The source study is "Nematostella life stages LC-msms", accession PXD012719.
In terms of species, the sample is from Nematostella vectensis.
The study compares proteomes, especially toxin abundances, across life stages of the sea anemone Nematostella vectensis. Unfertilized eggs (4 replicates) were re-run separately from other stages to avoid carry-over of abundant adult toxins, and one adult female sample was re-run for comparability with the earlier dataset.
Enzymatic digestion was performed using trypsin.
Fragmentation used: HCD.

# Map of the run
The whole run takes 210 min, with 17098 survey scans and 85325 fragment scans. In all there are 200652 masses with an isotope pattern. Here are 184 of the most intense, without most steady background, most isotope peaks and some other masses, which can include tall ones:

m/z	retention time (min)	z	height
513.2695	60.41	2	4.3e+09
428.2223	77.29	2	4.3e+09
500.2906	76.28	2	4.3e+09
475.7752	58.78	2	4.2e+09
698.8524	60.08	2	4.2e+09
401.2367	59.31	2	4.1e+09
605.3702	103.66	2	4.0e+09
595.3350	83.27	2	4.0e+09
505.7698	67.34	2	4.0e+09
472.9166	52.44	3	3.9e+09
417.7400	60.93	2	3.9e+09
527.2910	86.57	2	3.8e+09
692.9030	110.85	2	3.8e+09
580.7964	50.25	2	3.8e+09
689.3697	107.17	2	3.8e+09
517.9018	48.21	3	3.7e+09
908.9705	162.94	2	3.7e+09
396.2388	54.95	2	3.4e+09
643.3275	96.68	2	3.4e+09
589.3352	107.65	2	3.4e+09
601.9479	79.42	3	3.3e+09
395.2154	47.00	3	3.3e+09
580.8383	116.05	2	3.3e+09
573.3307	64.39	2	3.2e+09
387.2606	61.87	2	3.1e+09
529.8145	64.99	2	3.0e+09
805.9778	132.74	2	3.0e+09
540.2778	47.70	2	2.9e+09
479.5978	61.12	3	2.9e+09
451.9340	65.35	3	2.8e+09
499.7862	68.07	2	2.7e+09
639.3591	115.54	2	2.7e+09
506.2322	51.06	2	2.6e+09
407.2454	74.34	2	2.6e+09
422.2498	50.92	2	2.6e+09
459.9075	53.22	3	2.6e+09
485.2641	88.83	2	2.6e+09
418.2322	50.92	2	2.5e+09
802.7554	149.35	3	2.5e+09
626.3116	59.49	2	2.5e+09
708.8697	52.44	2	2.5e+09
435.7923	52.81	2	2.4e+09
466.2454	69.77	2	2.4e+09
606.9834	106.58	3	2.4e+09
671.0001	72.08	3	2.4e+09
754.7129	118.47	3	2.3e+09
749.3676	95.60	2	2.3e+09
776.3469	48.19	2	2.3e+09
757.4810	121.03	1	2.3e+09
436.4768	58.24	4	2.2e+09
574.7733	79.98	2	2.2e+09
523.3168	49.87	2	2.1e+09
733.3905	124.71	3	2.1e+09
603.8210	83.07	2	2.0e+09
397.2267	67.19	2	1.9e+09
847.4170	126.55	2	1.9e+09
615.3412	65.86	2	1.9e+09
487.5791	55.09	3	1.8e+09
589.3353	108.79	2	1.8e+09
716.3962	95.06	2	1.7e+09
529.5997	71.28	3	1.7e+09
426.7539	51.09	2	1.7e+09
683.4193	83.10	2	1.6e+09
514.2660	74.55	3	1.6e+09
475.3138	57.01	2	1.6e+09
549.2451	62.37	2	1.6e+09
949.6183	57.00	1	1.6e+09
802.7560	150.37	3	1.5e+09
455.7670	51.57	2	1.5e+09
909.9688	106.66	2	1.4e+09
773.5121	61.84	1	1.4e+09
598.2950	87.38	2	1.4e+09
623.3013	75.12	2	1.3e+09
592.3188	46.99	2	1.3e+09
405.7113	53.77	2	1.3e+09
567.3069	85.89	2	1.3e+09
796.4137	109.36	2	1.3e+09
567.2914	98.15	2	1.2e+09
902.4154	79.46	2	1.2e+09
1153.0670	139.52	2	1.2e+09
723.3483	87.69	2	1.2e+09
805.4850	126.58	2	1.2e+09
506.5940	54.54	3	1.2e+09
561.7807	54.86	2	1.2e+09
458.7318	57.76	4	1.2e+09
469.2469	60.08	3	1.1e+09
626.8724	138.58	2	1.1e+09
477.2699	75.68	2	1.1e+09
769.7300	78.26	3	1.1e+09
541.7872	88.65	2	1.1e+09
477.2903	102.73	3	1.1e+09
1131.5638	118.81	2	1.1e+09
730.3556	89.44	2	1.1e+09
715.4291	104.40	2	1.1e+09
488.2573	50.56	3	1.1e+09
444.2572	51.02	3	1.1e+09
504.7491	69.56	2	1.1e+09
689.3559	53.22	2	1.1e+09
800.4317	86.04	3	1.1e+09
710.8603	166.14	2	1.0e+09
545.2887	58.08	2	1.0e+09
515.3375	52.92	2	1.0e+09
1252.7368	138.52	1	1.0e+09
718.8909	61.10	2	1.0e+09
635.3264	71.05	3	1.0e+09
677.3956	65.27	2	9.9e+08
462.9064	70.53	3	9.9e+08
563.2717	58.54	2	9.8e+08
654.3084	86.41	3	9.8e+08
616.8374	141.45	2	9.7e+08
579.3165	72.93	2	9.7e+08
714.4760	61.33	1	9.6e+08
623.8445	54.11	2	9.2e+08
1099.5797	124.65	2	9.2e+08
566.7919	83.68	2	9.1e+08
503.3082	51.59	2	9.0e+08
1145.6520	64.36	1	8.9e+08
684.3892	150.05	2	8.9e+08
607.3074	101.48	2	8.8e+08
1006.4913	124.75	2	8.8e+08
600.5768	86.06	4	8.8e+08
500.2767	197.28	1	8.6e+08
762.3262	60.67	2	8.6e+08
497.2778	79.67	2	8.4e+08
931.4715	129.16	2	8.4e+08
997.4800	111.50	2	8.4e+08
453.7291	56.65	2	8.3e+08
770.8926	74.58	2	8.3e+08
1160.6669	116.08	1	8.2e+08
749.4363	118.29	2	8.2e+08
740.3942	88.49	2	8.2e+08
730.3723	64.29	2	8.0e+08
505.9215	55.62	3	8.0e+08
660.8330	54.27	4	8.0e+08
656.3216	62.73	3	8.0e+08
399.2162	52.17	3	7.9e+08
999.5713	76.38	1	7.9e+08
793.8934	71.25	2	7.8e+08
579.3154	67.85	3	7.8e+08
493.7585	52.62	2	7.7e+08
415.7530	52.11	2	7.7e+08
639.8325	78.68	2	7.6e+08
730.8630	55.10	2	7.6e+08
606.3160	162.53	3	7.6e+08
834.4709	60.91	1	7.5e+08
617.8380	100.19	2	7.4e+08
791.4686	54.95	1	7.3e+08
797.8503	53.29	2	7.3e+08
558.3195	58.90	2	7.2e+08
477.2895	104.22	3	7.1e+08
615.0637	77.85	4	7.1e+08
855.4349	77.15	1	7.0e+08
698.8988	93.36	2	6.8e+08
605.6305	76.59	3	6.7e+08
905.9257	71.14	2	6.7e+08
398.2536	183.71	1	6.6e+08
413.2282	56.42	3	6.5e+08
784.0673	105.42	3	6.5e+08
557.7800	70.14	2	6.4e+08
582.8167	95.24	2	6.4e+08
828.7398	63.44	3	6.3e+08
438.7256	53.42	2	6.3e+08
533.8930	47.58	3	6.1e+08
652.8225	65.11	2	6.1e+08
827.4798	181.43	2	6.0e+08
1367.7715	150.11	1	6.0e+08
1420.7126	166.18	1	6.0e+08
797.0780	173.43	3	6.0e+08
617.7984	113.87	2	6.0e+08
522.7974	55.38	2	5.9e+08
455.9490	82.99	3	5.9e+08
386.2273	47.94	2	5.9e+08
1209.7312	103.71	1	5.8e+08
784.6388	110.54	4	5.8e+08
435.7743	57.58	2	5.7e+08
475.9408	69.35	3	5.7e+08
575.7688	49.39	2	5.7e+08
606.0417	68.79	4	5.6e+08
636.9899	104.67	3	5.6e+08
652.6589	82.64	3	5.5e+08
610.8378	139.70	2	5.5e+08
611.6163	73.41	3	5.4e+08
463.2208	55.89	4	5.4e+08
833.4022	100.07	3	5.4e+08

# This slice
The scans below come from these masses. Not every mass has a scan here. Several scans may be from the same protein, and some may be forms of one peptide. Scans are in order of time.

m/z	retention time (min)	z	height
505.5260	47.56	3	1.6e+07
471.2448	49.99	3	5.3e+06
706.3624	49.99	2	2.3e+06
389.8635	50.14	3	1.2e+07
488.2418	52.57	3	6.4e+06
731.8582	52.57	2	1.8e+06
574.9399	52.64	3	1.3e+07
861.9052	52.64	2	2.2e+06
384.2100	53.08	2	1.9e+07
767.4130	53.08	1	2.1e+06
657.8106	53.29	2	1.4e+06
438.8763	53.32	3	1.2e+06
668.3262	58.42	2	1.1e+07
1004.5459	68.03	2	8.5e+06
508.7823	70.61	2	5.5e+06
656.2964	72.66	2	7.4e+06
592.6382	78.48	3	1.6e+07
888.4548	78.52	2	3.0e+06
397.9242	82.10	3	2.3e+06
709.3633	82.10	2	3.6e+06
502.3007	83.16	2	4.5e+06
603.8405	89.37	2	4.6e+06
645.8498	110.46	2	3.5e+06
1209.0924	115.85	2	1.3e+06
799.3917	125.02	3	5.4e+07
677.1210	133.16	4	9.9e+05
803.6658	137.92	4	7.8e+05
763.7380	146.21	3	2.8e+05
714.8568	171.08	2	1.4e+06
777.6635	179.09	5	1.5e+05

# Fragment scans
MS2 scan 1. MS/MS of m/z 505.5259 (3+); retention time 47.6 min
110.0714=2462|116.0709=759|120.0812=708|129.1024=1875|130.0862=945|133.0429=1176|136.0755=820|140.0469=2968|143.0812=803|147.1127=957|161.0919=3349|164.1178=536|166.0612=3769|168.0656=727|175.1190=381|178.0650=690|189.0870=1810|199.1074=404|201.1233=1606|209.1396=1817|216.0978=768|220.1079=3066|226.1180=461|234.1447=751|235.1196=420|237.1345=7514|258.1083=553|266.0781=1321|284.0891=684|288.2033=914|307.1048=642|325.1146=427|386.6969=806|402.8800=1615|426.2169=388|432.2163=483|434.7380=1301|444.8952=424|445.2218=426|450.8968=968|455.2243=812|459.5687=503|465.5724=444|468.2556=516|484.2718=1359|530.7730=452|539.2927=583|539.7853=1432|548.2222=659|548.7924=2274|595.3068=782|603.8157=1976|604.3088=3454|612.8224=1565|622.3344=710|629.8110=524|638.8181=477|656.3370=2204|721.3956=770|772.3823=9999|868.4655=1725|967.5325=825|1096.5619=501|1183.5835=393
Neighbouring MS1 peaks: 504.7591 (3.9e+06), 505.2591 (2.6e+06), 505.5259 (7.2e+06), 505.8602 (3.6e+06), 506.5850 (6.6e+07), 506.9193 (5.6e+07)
Marked peaks: imm. H at 110.0714 | y1-H2O at 129.1024 | y1-NH3 at 130.0862 | a1 at 133.0429 | imm. Y at 136.0755 | y1 at 147.1127 | y8++ at 548.2222
Matches:
* C[Carbamidomethyl]C[Carbamidomethyl]VC[Carbamidomethyl]HDVC[Carbamidomethyl]YNK, 0.60
* anything else, 0.40
Source protein: Phospholipase A2-like central domain-containing protein (NEMVEDRAFT_v1g105508, A7S5K1), if the peptide is right

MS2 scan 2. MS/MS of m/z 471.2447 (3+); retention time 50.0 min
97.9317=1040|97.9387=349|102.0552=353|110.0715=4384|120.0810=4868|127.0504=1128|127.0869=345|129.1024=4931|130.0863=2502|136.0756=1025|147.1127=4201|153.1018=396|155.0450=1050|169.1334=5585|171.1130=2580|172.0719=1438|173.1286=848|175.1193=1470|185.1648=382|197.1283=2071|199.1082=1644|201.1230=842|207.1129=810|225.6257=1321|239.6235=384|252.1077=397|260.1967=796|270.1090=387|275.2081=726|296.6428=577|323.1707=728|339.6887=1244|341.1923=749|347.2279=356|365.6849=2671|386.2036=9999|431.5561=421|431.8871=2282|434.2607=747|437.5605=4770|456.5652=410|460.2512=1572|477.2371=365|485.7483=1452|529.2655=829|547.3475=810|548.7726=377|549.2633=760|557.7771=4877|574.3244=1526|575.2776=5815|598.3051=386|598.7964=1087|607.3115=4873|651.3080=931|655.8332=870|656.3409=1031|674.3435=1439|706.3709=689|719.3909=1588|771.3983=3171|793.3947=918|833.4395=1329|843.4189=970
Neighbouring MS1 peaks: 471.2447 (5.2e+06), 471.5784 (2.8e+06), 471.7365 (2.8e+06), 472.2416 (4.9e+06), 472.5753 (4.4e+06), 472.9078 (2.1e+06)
Marked peaks: imm. H at 110.0715 | y1-H2O at 129.1024 | y1-NH3 at 130.0863 | y1 at 147.1127 | a2 at 171.1130 | b2 at 199.1082 | y2 at 260.1967 | y6-NH3++ at 323.1707 | y3 at 347.2279 | y4 at 434.2607 | y13+++ at 437.5605 | y9-NH3++ at 477.2371 | y9++ at 485.7483 | y10++ at 529.2655 | y5 at 547.3475 | y11-H2O++ at 548.7726 | y11-NH3++ at 549.2633 | y11++ at 557.7771 | y12-H2O++ at 598.3051 | y12-NH3++ at 598.7964 | y12++ at 607.3115 | y13++ at 655.8332 | y13++ iso1 at 656.3409 | y7 at 719.3909 | y8 at 833.4395
Matches:
* TPVGSHNGDLSSLK, 0.99
Source protein: Acetyl-CoA acetyltransferase, cytosolic (NEMVEDRAFT_v1g169195, A7SD67)

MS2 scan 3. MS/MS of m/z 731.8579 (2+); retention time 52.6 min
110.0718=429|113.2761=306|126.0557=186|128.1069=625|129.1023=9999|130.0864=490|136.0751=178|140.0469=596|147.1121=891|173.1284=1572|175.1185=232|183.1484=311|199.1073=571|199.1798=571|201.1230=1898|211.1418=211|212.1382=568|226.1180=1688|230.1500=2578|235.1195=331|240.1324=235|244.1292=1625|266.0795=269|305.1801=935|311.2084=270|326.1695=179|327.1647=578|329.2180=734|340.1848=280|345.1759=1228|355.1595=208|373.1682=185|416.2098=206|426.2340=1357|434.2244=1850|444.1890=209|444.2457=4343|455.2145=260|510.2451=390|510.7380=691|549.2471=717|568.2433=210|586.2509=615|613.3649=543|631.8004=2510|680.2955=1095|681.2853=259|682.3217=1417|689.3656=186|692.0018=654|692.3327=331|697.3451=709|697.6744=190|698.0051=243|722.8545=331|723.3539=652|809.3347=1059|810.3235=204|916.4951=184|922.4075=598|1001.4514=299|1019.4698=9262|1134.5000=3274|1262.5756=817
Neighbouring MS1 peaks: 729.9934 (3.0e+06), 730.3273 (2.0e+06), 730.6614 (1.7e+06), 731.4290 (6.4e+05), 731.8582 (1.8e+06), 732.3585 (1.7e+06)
Marked peaks: y1-H2O at 129.1023 | y1-NH3 at 130.0864 | y1 at 147.1121 | a2 at 173.1284 | int. PL-CO at 183.1484 | b2 at 201.1230 | int. PL at 211.1418 | y2-H2O at 230.1500 | int. KD at 244.1292 | y3 at 305.1801 | b3-H2O at 311.2084 | int. DPL at 326.1695 | int. TKD-H2O at 327.1647 | b3 at 329.2180 | int. PLE at 340.1848 | int. TKD at 345.1759 | y4-H2O at 416.2098 | b4-H2O at 426.2340 | y4 at 434.2244 | b4 at 444.2457 | int. DPLE at 455.2145 | y9++ at 510.2451 | y5 at 549.2471 | int. PLEMD at 586.2509 | y11++ at 631.8004 | y6 at 680.2955 | y12++ at 682.3217 | prec-H2O++ at 722.8545 | prec-NH3++ at 723.3539 | y7 at 809.3347 | y8 at 922.4075 | y9-H2O at 1001.4514 | y9 at 1019.4698 | y10 at 1134.5000 | y11 at 1262.5756
Matches:
* VTKDPLEMDEGTK, 0.99
Source protein: Caffeoyl-CoA O-methyltransferase (NEMVEDRAFT_v1g25565, A7RZ56)

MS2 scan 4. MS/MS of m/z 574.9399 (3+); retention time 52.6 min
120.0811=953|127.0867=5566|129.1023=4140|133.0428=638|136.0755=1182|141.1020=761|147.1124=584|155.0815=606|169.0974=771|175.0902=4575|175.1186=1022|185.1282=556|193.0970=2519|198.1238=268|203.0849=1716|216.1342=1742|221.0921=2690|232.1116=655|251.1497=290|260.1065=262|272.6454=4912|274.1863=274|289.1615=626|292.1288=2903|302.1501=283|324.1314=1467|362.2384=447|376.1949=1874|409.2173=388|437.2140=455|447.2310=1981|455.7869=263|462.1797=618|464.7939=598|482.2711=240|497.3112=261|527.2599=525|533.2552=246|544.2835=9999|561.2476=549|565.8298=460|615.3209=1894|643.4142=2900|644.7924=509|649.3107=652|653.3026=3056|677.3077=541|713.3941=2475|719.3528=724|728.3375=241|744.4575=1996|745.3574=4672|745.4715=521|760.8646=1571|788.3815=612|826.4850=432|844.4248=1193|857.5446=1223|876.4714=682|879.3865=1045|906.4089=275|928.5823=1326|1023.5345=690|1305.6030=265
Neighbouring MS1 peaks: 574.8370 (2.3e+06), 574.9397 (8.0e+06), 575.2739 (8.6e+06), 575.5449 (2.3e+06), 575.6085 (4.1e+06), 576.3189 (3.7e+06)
Marked peaks: imm. F at 120.0811 | imm. C(cam) at 133.0428 | a2 at 175.0902 | y1 at 175.1186 | b2 at 203.0849 | y6++ at 272.6454 | y3 at 289.1615 | y4 at 376.1949 | y5 at 447.2310 | y6-NH3 at 527.2599 | y6 at 544.2835 | y7 at 615.3209 | y13-NH3++ at 644.7924 | y13++ at 653.3026 | y15++ at 760.8646 | y13 at 1305.6030
Matches:
* AMSKP[Oxidation]GFC[Carbamidomethyl]VNAPASGGR, 0.65
* AMSKPGFC[Carbamidomethyl]VNAP[Oxidation]ASGGR, 0.25
Source protein: Myotrophin (NEMVEDRAFT_v1g242297, A7S233)

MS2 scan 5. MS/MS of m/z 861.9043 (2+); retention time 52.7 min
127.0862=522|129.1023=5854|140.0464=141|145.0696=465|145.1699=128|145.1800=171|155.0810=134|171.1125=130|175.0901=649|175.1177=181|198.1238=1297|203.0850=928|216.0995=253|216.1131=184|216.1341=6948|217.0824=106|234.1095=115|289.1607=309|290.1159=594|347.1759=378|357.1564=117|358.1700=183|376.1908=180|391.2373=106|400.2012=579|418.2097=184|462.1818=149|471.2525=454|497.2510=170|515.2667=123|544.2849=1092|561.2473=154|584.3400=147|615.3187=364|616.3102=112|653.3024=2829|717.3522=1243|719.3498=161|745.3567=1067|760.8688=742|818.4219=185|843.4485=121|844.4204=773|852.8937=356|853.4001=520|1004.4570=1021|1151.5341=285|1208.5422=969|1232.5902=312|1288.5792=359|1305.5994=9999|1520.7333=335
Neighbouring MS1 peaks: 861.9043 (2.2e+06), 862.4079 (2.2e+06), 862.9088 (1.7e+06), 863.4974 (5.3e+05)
Marked peaks: none
Matches: none found

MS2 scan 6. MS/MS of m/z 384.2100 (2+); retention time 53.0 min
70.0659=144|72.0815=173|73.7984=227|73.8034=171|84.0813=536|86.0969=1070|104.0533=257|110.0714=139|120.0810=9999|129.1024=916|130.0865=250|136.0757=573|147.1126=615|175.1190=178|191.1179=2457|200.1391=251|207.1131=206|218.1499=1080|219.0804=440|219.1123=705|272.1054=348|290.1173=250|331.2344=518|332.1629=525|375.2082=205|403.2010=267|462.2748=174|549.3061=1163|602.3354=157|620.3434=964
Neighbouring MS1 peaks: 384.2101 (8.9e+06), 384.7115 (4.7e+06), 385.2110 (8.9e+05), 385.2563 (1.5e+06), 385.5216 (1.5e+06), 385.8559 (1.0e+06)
Marked peaks: imm. K-NH3 at 84.0813 | imm. L/I at 86.0969 | imm. M at 104.0533 | imm. F at 120.0810 | y1-H2O at 129.1024 | y1-NH3 at 130.0865 | y1 at 147.1126 | a2 at 191.1179 | y2-H2O at 200.1391 | y2 at 218.1499 | int. SM at 219.0804 | b2 at 219.1123 | int. ASM-H2O at 272.1054 | int. ASM at 290.1173 | y3 at 331.2344 | int. SMI at 332.1629 | prec-H2O++ at 375.2082 | int. ASMI at 403.2010 | y4 at 462.2748 | y5 at 549.3061 | y6-H2O at 602.3354 | y6 at 620.3434
Matches:
* FASMIAK, 0.99
Source protein: Phospholipase A2-like central domain-containing protein (NEMVEDRAFT_v1g105508, A7S5K1)

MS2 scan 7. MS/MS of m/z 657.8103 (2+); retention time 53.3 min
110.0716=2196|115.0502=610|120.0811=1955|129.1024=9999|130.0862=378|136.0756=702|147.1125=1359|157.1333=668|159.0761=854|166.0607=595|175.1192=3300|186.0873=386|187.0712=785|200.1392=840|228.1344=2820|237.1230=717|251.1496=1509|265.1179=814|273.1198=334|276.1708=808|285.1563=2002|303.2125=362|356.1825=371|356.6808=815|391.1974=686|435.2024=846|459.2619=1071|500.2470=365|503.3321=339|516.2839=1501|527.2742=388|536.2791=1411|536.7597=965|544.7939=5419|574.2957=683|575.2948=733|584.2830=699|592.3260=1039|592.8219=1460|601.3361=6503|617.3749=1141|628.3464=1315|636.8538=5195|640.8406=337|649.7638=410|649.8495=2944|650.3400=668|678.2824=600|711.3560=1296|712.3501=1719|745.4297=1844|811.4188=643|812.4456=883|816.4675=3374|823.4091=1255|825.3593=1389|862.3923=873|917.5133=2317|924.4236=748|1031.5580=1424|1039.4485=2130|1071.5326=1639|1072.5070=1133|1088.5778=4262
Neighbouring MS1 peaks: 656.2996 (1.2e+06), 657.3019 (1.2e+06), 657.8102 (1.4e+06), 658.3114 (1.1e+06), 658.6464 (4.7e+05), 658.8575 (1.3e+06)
Marked peaks: imm. F at 120.0811 | y1-H2O at 129.1024 | y1-NH3 at 130.0862 | y1 at 147.1125 | b2 at 276.1708 | b3 at 391.1974 | y3 at 435.2024 | y9++ at 584.2830 | y5 at 678.2824 | y6 at 825.3593 | y7 at 924.4236 | y8 at 1039.4485
Matches:
* FKDVFQDC[Carbamidomethyl]QK, 0.90
Source protein: RanBD1 domain-containing protein (NEMVEDRAFT_v1g185023, A7S303)

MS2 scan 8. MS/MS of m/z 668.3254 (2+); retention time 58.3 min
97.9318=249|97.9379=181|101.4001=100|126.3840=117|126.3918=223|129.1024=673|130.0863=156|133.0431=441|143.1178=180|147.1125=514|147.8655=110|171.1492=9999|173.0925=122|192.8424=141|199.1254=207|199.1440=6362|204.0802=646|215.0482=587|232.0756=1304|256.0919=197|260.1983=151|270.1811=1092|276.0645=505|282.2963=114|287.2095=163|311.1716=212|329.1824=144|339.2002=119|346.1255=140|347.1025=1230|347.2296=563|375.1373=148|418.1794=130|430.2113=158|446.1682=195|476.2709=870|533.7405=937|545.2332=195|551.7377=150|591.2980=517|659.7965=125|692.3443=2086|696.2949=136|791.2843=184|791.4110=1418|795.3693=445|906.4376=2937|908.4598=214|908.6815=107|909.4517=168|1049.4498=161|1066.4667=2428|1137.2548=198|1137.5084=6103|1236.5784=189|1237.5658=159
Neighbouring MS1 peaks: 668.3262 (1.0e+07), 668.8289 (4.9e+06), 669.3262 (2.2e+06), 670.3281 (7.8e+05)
Marked peaks: y1-H2O at 129.1024 | y1-NH3 at 130.0863 | imm. C(cam) at 133.0431 | y1 at 147.1125 | a2 at 171.1492 | b2 at 199.1440 | int. AC[Carbamidomethyl]-CO at 204.0802 | int. AC[Carbamidomethyl] at 232.0756 | y2 at 260.1983 | b3 at 270.1811 | int. C[Carbamidomethyl]D at 276.0645 | int. TDE at 346.1255 | int. AC[Carbamidomethyl]D at 347.1025 | y3 at 347.2296 | b4 at 430.2113 | int. VAC[Carbamidomethyl]D at 446.1682 | y4 at 476.2709 | y9++ at 533.7405 | b5 at 545.2332 | y5 at 591.2980 | y6 at 692.3443 | y7 at 791.4110 | y8 at 906.4376 | y9-NH3 at 1049.4498 | y9 at 1066.4667 | y10 at 1137.5084 | y11 at 1236.5784
Matches:
* VVAC[Carbamidomethyl]DVTDESLK, 0.99
Source protein: Caffeoyl-CoA O-methyltransferase (NEMVEDRAFT_v1g25565, A7RZ56)

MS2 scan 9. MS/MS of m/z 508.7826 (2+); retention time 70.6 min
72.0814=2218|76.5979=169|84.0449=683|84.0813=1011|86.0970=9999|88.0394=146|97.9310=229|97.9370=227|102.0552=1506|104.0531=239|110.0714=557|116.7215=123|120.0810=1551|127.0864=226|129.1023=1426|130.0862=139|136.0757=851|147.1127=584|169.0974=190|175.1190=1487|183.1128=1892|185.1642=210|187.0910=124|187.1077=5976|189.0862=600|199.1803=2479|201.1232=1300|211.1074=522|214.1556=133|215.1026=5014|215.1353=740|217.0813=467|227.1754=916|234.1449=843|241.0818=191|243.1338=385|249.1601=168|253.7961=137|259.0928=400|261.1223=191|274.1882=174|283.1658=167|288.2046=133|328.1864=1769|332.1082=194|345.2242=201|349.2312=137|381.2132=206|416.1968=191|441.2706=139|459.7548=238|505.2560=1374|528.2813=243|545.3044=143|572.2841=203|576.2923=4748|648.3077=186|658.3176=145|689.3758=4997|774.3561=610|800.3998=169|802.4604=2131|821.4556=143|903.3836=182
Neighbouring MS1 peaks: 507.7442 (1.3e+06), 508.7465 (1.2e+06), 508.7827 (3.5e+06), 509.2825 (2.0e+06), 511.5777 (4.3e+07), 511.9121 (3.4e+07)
Marked peaks: imm. V at 72.0814 | imm. L/I at 86.0970 | a1 at 88.0394 | y1 at 175.1190 | a2 at 187.1077 | int. II-CO at 199.1803 | b2 at 215.1026 | int. II at 227.1754 | y2 at 274.1882 | b3 at 328.1864 | y3 at 345.2242 | int. IAC[Carbamidomethyl]A at 416.1968 | b4 at 441.2706 | y4 at 505.2560 | y5 at 576.2923 | y6 at 689.3758 | y7 at 802.4604
Matches:
* DVIIAC[Carbamidomethyl]AVR, 0.99
Source protein: Acetyl-CoA acetyltransferase, cytosolic (NEMVEDRAFT_v1g169195, A7SD67)

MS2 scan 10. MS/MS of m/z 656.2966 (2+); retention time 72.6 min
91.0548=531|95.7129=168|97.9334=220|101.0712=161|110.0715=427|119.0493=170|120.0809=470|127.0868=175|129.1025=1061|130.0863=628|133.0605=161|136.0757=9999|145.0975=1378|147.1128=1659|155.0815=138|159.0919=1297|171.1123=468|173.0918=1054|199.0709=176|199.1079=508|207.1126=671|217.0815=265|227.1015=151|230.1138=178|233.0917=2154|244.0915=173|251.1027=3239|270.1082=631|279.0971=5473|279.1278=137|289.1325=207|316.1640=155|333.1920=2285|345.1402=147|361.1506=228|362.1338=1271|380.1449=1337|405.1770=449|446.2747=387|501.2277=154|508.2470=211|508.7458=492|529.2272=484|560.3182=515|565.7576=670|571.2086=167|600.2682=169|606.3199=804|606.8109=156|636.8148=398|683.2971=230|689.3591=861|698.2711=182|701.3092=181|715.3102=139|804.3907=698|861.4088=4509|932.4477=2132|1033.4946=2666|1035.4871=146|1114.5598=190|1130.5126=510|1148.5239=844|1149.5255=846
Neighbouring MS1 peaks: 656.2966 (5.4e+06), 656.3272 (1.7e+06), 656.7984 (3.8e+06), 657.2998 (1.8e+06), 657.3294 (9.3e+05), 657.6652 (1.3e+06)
Marked peaks: y1-H2O at 129.1025 | y1-NH3 at 130.0863 | imm. Y at 136.0757 | int. TA-CO at 145.0975 | y1 at 147.1128 | int. TA-H2O at 155.0815 | imm. W at 159.0919 | int. TA at 173.0918 | int. DT-H2O at 199.0709 | int. DT at 217.0815 | int. TAG at 230.1138 | int. EN at 244.0915 | a2 at 251.1027 | b2 at 279.0971 | y2-NH3 at 316.1640 | y2 at 333.1920 | int. DTAG at 345.1402 | b3-H2O at 362.1338 | b3 at 380.1449 | y3 at 446.2747 | y9-H2O++ at 508.2470 | y4 at 560.3182 | y10-H2O++ at 565.7576 | y5 at 689.3591 | y6 at 804.3907 | y7 at 861.4088 | y8 at 932.4477 | y9 at 1033.4946 | y10-H2O at 1130.5126 | y10 at 1148.5239 | y10 iso1 at 1149.5255
Matches:
* YDTAGDENLWK, 0.99
Source protein: RanBD1 domain-containing protein (NEMVEDRAFT_v1g185023, A7S303)

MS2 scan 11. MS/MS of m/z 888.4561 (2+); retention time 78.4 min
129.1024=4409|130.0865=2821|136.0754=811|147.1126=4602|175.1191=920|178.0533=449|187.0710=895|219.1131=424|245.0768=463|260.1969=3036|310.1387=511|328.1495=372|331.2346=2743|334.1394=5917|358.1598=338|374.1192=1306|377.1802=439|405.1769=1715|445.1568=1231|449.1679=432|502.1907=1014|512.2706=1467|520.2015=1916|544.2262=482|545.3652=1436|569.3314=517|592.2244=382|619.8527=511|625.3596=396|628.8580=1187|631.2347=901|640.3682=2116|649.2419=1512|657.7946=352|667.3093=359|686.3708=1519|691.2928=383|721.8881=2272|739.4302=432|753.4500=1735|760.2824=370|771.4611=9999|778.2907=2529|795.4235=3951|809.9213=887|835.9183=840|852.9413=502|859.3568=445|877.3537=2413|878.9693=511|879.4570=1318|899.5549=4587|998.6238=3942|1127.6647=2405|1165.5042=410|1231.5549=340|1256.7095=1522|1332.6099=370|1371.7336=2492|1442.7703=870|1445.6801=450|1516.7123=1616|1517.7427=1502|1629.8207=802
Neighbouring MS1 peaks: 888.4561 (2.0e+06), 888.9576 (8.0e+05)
Marked peaks: y1-H2O at 129.1024 | y1-NH3 at 130.0865 | y1 at 147.1126 | b2 at 187.0710 | int. FA at 219.1131 | int. DE at 245.0768 | y2 at 260.1969 | int. PET-H2O at 310.1387 | int. PET at 328.1495 | y3 at 331.2346 | b3 at 334.1394 | int. EEV at 358.1598 | int. DEE at 374.1192 | a4 at 377.1802 | b4 at 405.1769 | int. ADEE at 445.1568 | int. DFAD at 449.1679 | b5-H2O at 502.1907 | int. PETLA at 512.2706 | b5 at 520.2015 | y5 at 545.3652 | y11-H2O++ at 619.8527 | int. PETLAI at 625.3596 | y11++ at 628.8580 | b6-H2O at 631.2347 | b6 at 649.2419 | b12-H2O++ at 657.7946 | y12++ at 686.3708 | y13++ at 721.8881 | y7-H2O at 753.4500 | b7-H2O at 760.2824 | y7 at 771.4611 | b7 at 778.2907 | y14++ at 795.4235 | y15++ at 852.9413 | b8 at 877.3537 | prec-H2O++ at 879.4570 | y8 at 899.5549 | y9 at 998.6238 | y10 at 1127.6647 | b11 at 1231.5549 | y11 at 1256.7095 | y12 at 1371.7336 | y13 at 1442.7703 | b13 at 1445.6801 | b14 at 1516.7123
Matches:
* ADFADEEVKPETLAIK, 0.99
Source protein: RanBD1 domain-containing protein (NEMVEDRAFT_v1g185023, A7S303)

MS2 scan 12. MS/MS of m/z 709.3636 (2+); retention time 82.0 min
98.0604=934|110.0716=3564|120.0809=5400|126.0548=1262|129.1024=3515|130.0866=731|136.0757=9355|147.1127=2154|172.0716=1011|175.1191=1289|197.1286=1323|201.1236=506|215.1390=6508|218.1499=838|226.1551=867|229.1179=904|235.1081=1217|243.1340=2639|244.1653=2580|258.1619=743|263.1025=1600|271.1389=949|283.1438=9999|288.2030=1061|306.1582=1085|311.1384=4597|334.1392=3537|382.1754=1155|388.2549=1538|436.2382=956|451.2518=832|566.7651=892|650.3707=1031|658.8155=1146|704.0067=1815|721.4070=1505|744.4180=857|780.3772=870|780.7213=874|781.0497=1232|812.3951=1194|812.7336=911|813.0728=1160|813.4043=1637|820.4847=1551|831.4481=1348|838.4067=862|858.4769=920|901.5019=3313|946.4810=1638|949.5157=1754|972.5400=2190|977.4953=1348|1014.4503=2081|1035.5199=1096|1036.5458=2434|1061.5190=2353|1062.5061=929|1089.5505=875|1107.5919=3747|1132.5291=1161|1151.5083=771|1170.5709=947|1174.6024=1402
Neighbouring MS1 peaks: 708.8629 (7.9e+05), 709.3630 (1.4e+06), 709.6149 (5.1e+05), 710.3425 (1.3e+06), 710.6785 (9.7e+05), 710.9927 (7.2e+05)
Marked peaks: imm. F at 120.0809 | y1-H2O at 129.1024 | y1-NH3 at 130.0866 | imm. Y at 136.0757 | y1 at 147.1127 | a2 at 283.1438 | b2 at 311.1384 | b3 at 382.1754 | y4 at 436.2382 | y6 at 650.3707 | y7 at 721.4070 | y8 at 820.4847 | y9 at 949.5157 | y10 at 1036.5458 | y11 at 1107.5919
Matches:
* YFASEVATLTTSK, 0.99
Source protein: Short/branched chain specific acyl-CoA dehydrogenase, mitochondrial (NEMVEDRAFT_v1g118418, A7SHB8)

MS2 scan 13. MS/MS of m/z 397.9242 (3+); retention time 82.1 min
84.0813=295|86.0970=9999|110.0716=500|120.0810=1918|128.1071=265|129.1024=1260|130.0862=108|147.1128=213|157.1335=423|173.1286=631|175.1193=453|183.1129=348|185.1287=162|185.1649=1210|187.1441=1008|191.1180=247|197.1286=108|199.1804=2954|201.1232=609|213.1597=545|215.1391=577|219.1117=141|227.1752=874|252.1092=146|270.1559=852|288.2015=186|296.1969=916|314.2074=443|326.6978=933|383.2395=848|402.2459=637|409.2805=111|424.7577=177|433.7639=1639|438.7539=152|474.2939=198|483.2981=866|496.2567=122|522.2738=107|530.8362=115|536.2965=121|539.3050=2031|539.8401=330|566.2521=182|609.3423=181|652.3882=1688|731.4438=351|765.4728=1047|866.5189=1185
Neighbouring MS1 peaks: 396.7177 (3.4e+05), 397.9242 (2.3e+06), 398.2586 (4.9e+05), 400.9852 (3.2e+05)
Marked peaks: imm. L/I at 86.0970 | imm. H at 110.0716 | int. VT-CO at 173.1286 | y1 at 175.1193 | int. VT-H2O at 183.1129 | int. LV-CO at 185.1649 | int. TL-CO at 187.1441 | int. TL-H2O at 197.1286 | a2 at 199.1804 | int. VT at 201.1232 | int. LV at 213.1597 | int. TL at 215.1391 | b2 at 227.1752 | int. HN at 252.1092 | y4++ at 270.1559 | y2 at 288.2015 | int. LVT-H2O at 296.1969 | int. LVT at 314.2074 | y5++ at 326.6978 | y6++ at 383.2395 | y3 at 402.2459 | b4-H2O at 409.2805 | y7-H2O++ at 424.7577 | y7++ at 433.7639 | y8-H2O++ at 474.2939 | y8++ at 483.2981 | y4-NH3 at 522.2738 | y9-H2O++ at 530.8362 | y4 at 539.3050 | y9++ at 539.8401 | y5 at 652.3882 | y6 at 765.4728 | y7 at 866.5189
Matches:
* ILVTLLHNLR, 0.99
Source protein: Acetyl-CoA acetyltransferase, cytosolic (NEMVEDRAFT_v1g169195, A7SD67)

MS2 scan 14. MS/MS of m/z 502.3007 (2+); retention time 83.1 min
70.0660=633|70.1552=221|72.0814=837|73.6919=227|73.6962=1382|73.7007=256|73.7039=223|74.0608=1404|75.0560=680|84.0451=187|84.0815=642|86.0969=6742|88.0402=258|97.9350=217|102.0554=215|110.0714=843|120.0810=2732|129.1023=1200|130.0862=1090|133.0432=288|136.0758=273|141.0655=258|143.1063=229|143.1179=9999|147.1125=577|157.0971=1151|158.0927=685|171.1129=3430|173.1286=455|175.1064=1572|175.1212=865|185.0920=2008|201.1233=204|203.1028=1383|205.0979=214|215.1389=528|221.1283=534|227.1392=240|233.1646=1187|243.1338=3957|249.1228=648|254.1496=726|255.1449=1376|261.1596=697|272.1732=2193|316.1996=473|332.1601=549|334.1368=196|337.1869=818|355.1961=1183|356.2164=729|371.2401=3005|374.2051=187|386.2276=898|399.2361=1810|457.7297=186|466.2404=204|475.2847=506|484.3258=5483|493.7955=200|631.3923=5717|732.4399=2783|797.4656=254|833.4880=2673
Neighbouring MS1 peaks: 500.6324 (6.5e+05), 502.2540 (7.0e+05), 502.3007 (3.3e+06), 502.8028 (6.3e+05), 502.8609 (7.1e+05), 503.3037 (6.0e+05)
Marked peaks: imm. P at 70.0660 | imm. V at 72.0814 | imm. T at 74.0608 | imm. L/I at 86.0969 | imm. F at 120.0810 | a2 at 143.1179 | y1-NH3 at 158.0927 | b2 at 171.1129 | int. TT-CO at 175.1064 | y1 at 175.1212 | int. TT-H2O at 185.0920 | int. TT at 203.1028 | int. IT at 215.1389 | int. TF-CO at 221.1283 | int. FI-CO at 233.1646 | int. TF at 249.1228 | b3-H2O at 254.1496 | y2-NH3 at 255.1449 | int. FI at 261.1596 | y2 at 272.1732 | y5++ at 316.1996 | b4-H2O at 355.1961 | y3 at 371.2401 | y4 at 484.3258 | y5 at 631.3923 | y7 at 833.4880
Matches:
* GITTFIVPR, 0.99
Source protein: Short/branched chain specific acyl-CoA dehydrogenase, mitochondrial (NEMVEDRAFT_v1g118418, A7SHB8)

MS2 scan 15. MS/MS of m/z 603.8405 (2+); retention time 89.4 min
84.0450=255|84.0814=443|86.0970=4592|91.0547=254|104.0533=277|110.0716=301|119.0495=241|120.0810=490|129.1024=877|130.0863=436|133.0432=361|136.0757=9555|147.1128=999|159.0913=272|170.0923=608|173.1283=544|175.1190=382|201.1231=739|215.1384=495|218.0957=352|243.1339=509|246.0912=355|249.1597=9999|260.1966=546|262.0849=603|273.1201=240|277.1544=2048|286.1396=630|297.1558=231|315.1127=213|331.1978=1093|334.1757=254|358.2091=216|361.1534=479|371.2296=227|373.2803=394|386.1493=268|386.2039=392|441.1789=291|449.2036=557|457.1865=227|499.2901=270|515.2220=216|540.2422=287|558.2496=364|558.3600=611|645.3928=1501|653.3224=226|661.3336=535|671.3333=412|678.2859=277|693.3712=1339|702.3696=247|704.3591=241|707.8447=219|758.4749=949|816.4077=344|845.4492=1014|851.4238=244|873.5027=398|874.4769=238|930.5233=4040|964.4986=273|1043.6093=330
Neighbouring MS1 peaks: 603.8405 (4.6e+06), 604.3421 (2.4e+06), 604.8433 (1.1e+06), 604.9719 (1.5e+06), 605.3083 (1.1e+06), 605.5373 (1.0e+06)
Marked peaks: imm. K-NH3 at 84.0814 | imm. L/I at 86.0970 | y1-H2O at 129.1024 | y1-NH3 at 130.0863 | imm. Y at 136.0757 | y1 at 147.1128 | int. LS-CO at 173.1283 | int. LS at 201.1231 | a2 at 249.1597 | y2 at 260.1966 | int. SGGA at 273.1201 | b2 at 277.1544 | int. LGD at 286.1396 | b3 at 334.1757 | y8-NH3++ at 371.2296 | y3 at 373.2803 | b4 at 449.2036 | y6 at 558.3600 | y7 at 645.3928 | y8 at 758.4749 | y9 at 873.5027 | y10 at 930.5233 | y11 at 1043.6093
Matches:
* YLGDLSGGAILK, 0.99
Source protein: heme oxygenase (biliverdin-producing) (NEMVEDRAFT_v1g25425, A7SFB7)

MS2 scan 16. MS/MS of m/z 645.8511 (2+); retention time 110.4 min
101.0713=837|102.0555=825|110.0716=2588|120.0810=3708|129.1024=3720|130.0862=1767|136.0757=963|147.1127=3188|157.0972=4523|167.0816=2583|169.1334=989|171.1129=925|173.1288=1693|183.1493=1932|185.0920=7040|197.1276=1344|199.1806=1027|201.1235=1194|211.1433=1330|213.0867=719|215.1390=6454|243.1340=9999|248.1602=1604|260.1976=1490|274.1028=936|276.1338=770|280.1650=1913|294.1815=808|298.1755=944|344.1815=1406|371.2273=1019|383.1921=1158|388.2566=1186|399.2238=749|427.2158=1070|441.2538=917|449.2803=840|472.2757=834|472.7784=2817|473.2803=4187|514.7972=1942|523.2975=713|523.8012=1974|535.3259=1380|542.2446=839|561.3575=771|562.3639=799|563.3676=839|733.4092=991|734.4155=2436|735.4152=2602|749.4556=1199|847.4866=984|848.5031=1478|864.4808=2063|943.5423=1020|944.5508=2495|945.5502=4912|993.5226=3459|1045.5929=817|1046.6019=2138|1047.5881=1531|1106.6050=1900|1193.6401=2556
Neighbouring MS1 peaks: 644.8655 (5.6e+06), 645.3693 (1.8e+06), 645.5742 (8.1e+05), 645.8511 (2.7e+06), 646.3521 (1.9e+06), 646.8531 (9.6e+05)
Marked peaks: imm. Q at 101.0713 | imm. E at 102.0555 | imm. F at 120.0810 | y1-H2O at 129.1024 | y1-NH3 at 130.0862 | y1 at 147.1127 | a2 at 157.0972 | b2-H2O at 167.0816 | b2 at 185.0920 | y2 at 260.1976 | b3-H2O at 280.1650 | b3 at 298.1755 | y3-NH3 at 371.2273 | y3 at 388.2566 | a4 at 399.2238 | b4 at 427.2158 | y4 at 535.3259 | b5 at 542.2446 | y6 at 749.4556 | y7 at 864.4808 | y8 at 993.5226 | y9 at 1106.6050 | y10 at 1193.6401
Matches:
* PSIEDTLFQLK, 0.99
Source protein: Charged multivesicular body protein 1a (NEMVEDRAFT_v1g173335, A7SQW1)

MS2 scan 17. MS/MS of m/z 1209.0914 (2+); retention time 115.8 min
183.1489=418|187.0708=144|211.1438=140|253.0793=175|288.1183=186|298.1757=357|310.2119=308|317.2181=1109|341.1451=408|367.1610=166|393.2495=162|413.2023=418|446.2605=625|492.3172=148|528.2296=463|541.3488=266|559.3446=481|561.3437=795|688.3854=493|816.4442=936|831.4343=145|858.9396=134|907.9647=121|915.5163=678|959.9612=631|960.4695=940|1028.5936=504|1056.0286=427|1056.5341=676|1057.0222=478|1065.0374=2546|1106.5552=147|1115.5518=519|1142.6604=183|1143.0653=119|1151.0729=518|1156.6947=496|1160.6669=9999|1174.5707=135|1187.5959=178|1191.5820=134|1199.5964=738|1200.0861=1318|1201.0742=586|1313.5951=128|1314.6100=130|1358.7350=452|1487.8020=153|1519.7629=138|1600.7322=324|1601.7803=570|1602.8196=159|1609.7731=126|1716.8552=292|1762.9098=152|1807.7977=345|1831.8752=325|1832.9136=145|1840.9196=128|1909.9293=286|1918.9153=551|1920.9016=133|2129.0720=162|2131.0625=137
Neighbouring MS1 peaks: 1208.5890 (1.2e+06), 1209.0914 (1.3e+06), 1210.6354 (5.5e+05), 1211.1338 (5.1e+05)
Marked peaks: int. PI-CO at 183.1489 | b2 at 187.0708 | int. PI at 211.1438 | b3 at 288.1183 | int. PIS at 298.1757 | y3 at 317.2181 | b4-H2O at 367.1610 | int. PISD at 413.2023 | y4 at 446.2605 | int. PISDD at 528.2296 | y5 at 559.3446 | y6 at 688.3854 | y7 at 816.4442 | y15++ at 858.9396 | y8 at 915.5163 | y17++ at 959.9612 | y17++ iso1 at 960.4695 | y9 at 1028.5936 | y19-H2O++ at 1056.0286 | y19-NH3++ at 1056.5341 | y19++ at 1065.0374 | y20-H2O++ at 1106.5552 | y20++ at 1115.5518 | y21++ at 1151.0729 | y10 at 1156.6947 | prec-H2O++ at 1199.5964 | prec-NH3++ at 1200.0861 | y12 at 1358.7350 | y13 at 1487.8020 | b15 at 1600.7322 | y15 at 1716.8552 | y16 at 1831.8752 | y17 at 1918.9153 | y19 at 2129.0720
Matches:
* DATPISDDNESDKLVQELEGLK selected as M+1, 0.99
Source protein: RanBD1 domain-containing protein (NEMVEDRAFT_v1g185023, A7S303)

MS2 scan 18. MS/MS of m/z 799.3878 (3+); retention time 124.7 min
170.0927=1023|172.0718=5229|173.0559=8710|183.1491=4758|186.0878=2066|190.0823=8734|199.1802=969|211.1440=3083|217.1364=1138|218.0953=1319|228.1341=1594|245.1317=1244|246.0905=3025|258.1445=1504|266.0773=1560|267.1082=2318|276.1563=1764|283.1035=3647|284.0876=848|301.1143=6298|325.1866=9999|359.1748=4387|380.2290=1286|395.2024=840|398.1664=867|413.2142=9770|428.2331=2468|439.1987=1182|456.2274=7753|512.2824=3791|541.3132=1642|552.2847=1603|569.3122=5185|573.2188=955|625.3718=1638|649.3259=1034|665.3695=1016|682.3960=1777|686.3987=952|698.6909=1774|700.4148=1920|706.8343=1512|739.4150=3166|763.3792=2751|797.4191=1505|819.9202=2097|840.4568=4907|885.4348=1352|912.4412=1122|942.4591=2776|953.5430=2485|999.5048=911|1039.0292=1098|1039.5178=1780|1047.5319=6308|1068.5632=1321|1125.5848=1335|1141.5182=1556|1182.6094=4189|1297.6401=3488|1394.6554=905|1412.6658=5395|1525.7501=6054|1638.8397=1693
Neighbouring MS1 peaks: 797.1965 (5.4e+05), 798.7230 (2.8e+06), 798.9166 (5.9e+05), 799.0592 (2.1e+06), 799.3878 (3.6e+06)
Marked peaks: none
Matches: no reliable match
Seems to contain ions of: DGQPLNMILDDGGDLTNLVHEK (3+), giving b2 at 173.0559 | y2 at 276.1563 | b3 at 301.1143 | b4 at 398.1664 | y3 at 413.2142 | y4 at 512.2824 | y6 at 739.4150 | y7 at 840.4568 | y8 at 953.5430 | y9 at 1068.5632 | y10 at 1125.5848 | y11 at 1182.6094 | y12 at 1297.6401 | y13 at 1412.6658 | y14 at 1525.7501 | y15 at 1638.8397

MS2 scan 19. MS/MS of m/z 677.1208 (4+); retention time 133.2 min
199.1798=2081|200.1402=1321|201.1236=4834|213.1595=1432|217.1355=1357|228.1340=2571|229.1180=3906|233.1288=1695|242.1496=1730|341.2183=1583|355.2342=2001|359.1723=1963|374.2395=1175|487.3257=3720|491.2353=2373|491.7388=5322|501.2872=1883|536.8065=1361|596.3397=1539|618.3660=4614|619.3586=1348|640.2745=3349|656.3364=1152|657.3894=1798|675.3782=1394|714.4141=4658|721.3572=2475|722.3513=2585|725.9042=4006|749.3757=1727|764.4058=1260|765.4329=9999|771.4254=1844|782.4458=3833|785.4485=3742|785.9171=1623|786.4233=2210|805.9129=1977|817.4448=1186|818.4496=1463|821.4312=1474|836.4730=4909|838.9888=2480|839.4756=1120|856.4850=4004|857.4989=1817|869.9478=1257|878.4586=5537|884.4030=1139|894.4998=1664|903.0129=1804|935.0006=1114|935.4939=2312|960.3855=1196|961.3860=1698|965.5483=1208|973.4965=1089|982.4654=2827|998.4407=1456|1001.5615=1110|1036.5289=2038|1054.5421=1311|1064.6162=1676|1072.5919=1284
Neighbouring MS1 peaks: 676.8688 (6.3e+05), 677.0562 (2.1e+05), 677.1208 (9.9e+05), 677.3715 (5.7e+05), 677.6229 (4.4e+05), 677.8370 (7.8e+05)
Marked peaks: a2 at 201.1236 | b2 at 229.1180 | int. LVQ at 341.2183 | int. MLN at 359.1723 | y3 at 374.2395 | y4 at 487.3257 | y5 at 618.3660 | y6 at 765.4329 | b7 at 771.4254 | b14++ at 785.9171 | b14++ iso1 at 786.4233 | b15++ at 821.4312 | y7 at 836.4730 | y15-H2O++ at 857.4989 | b16-NH3++ at 869.9478 | b16++ at 878.4586 | b17++ at 935.0006 | b17++ iso1 at 935.4939 | b9 at 973.4965
Matches:
* LDISKDVSDKLVQEANLAFMLNIK selected as M+1, 0.90
Source protein: heme oxygenase (biliverdin-producing) (NEMVEDRAFT_v1g25425, A7SFB7)

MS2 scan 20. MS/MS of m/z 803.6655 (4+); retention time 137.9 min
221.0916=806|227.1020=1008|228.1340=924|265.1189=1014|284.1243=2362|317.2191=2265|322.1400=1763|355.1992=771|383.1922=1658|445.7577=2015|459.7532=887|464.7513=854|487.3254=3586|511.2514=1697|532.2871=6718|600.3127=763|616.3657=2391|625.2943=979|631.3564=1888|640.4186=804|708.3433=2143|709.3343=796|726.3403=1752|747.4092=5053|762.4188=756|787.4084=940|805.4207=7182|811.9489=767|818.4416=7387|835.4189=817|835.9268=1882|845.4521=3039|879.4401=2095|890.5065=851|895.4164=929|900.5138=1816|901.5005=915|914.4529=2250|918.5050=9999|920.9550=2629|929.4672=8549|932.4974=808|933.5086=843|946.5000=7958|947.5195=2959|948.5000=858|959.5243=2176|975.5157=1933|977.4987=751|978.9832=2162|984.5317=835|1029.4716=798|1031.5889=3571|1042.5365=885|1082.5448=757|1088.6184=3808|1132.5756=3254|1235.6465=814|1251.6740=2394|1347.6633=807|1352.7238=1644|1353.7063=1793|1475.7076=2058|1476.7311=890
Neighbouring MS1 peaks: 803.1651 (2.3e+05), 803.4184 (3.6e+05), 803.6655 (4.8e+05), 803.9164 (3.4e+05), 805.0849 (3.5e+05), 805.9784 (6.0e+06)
Marked peaks: int. GY at 221.0916 | int. PE at 227.1020 | int. VQ at 228.1340 | int. YT at 265.1189 | int. PEG at 284.1243 | y3 at 317.2191 | int. GYT at 322.1400 | int. PEGV at 383.1922 | b9++ at 459.7532 | y9-H2O++ at 464.7513 | y5 at 487.3254 | int. PEGVQ at 511.2514 | y6 at 616.3657 | int. PEGVQN at 625.2943 | y7 at 747.4092 | b8-H2O at 787.4084 | b8 at 805.4207 | y8 at 818.4416 | a9 at 890.5065 | b9 at 918.5050 | y17-NH3++ at 920.9550 | y17++ at 929.4672 | y9 at 946.5000 | b10 at 1031.5889 | b11 at 1088.6184 | y10 at 1132.5756 | b12 at 1251.6740 | y12 at 1347.6633 | b13 at 1352.7238 | y13 at 1475.7076
Matches:
* LPHSIAEGIIGYTPEGVQNTWQAMEGLVAK selected as M+2, 0.98
Source protein: NADP-dependent oxidoreductase domain-containing protein (NEMVEDRAFT_v1g190239, A7SIT3)

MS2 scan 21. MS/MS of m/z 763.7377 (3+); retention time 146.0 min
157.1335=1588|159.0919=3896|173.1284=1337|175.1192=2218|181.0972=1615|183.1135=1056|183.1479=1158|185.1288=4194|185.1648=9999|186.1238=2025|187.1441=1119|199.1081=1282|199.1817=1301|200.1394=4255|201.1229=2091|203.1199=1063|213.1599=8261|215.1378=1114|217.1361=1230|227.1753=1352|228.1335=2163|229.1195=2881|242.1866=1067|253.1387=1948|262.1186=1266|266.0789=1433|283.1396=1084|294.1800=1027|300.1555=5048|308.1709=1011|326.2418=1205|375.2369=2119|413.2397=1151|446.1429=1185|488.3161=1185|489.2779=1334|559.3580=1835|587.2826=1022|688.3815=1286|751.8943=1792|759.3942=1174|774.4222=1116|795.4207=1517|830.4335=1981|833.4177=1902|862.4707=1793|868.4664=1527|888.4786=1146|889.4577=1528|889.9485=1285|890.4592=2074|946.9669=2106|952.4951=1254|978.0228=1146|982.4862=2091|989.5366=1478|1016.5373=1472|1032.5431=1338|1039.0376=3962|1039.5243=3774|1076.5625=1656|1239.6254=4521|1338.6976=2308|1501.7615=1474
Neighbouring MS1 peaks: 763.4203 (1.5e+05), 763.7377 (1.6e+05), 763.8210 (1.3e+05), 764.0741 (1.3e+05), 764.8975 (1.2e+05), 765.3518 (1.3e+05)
Marked peaks: a2 at 185.1648 | b2 at 213.1599 | int. LAD at 300.1555 | b3 at 326.2418 | int. LLAD at 413.2397 | y14++ at 889.4577 | y7 at 890.4592 | y15++ at 946.9669 | y16++ at 982.4862 | y8 at 989.5366 | y17++ at 1039.0376 | y9 at 1076.5625 | y10 at 1239.6254 | y11 at 1338.6976 | y12 at 1501.7615
Matches:
* VLLADLYYVYSVLEEESRK, 0.99
Source protein: heme oxygenase (biliverdin-producing) (NEMVEDRAFT_v1g25425, A7SFB7)

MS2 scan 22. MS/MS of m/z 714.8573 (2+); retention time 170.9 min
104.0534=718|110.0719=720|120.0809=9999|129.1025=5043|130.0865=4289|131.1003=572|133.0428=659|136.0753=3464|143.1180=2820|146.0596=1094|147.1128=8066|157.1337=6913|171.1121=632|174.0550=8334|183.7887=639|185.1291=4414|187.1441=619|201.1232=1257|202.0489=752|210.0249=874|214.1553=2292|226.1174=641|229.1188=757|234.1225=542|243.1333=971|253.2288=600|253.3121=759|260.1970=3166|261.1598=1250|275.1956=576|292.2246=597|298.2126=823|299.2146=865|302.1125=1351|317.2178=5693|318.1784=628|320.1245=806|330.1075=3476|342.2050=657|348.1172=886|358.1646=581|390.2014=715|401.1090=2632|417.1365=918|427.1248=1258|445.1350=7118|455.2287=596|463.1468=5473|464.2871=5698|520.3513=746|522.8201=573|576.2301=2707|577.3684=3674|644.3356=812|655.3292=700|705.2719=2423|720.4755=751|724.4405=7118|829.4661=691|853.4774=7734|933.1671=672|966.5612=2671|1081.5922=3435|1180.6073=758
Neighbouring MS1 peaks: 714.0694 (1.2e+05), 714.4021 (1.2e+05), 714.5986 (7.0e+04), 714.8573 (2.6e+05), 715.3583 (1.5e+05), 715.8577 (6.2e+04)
Marked peaks: none
Matches: unknown

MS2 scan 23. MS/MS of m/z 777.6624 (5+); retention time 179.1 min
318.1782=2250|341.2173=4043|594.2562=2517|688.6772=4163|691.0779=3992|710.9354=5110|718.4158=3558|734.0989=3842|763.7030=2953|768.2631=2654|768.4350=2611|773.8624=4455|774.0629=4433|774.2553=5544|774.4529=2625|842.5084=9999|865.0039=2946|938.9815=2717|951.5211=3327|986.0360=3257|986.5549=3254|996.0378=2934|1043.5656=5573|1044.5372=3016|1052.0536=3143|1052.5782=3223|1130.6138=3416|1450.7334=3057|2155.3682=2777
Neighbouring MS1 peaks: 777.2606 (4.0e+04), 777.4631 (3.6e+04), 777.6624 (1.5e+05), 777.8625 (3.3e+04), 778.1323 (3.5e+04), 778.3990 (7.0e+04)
Marked peaks: none
Matches: no peptide assigned

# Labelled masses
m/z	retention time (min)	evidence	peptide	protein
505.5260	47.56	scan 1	C[Carbamidomethyl]C[Carbamidomethyl]VC[Carbamidomethyl]HDVC[Carbamidomethyl]YNK (uncertain)	Phospholipase A2-like central domain-containing protein (A7S5K1), if the peptide is right
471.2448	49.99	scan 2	TPVGSHNGDLSSLK	Acetyl-CoA acetyltransferase, cytosolic (A7SD67)
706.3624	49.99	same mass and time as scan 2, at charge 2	TPVGSHNGDLSSLK	Acetyl-CoA acetyltransferase, cytosolic (A7SD67)
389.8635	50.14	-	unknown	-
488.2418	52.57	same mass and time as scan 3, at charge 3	VTKDPLEMDEGTK	Caffeoyl-CoA O-methyltransferase (A7RZ56)
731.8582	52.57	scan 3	VTKDPLEMDEGTK	Caffeoyl-CoA O-methyltransferase (A7RZ56)
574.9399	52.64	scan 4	AMSKP[Oxidation]GFC[Carbamidomethyl]VNAPASGGR (site uncertain)	Myotrophin (A7S233)
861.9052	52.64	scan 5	unknown	-
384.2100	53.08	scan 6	FASMIAK	Phospholipase A2-like central domain-containing protein (A7S5K1)
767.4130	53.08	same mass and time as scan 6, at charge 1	FASMIAK	Phospholipase A2-like central domain-containing protein (A7S5K1)
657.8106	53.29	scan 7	FKDVFQDC[Carbamidomethyl]QK	RanBD1 domain-containing protein (A7S303)
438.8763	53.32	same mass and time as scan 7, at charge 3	FKDVFQDC[Carbamidomethyl]QK	RanBD1 domain-containing protein (A7S303)
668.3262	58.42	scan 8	VVAC[Carbamidomethyl]DVTDESLK	Caffeoyl-CoA O-methyltransferase (A7RZ56)
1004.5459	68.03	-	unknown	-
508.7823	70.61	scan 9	DVIIAC[Carbamidomethyl]AVR	Acetyl-CoA acetyltransferase, cytosolic (A7SD67)
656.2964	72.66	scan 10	YDTAGDENLWK	RanBD1 domain-containing protein (A7S303)
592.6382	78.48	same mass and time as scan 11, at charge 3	ADFADEEVKPETLAIK	RanBD1 domain-containing protein (A7S303)
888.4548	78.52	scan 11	ADFADEEVKPETLAIK	RanBD1 domain-containing protein (A7S303)
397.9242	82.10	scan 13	ILVTLLHNLR	Acetyl-CoA acetyltransferase, cytosolic (A7SD67)
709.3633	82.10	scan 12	YFASEVATLTTSK	Short/branched chain specific acyl-CoA dehydrogenase, mitochondrial (A7SHB8)
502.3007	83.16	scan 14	GITTFIVPR	Short/branched chain specific acyl-CoA dehydrogenase, mitochondrial (A7SHB8)
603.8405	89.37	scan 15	YLGDLSGGAILK	heme oxygenase (biliverdin-producing) (A7SFB7)
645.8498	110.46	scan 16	PSIEDTLFQLK	Charged multivesicular body protein 1a (A7SQW1)
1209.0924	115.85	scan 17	DATPISDDNESDKLVQELEGLK selected as M+1	RanBD1 domain-containing protein (A7S303)
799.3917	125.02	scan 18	unknown	-
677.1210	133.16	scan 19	LDISKDVSDKLVQEANLAFMLNIK selected as M+1	heme oxygenase (biliverdin-producing) (A7SFB7)
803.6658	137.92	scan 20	LPHSIAEGIIGYTPEGVQNTWQAMEGLVAK selected as M+2	NADP-dependent oxidoreductase domain-containing protein (A7SIT3)
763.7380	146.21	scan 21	VLLADLYYVYSVLEEESRK	heme oxygenase (biliverdin-producing) (A7SFB7)
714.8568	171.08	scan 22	unknown	-
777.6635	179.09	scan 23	unknown	-

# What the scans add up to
- Scans 2, 9 and 13: 3 peptides of Acetyl-CoA acetyltransferase, cytosolic (NEMVEDRAFT_v1g169195, A7SD67). These scans cover residues 9-31 and 364-373 of its 399 residues.
- Scans 3 and 8: 2 peptides of Caffeoyl-CoA O-methyltransferase (NEMVEDRAFT_v1g25565, A7RZ56). These scans cover residues 22-33 and 113-125 of its 156 residues.
- Scans 7, 10, 11 and 17: 4 peptides of RanBD1 domain-containing protein (NEMVEDRAFT_v1g185023, A7S303). These scans cover residues 51-61, 120-135, 145-154 and 158-179 of its 225 residues.
- Scans 12 and 14: 2 peptides of Short/branched chain specific acyl-CoA dehydrogenase, mitochondrial (NEMVEDRAFT_v1g118418, A7SHB8). These scans cover residues 182-190 and 326-338 of its 387 residues.
- Scans 15, 19 and 21: 3 peptides of heme oxygenase (biliverdin-producing) (NEMVEDRAFT_v1g25425, A7SFB7). These scans cover residues 37-55, 125-136 and 177-200 of its 206 residues.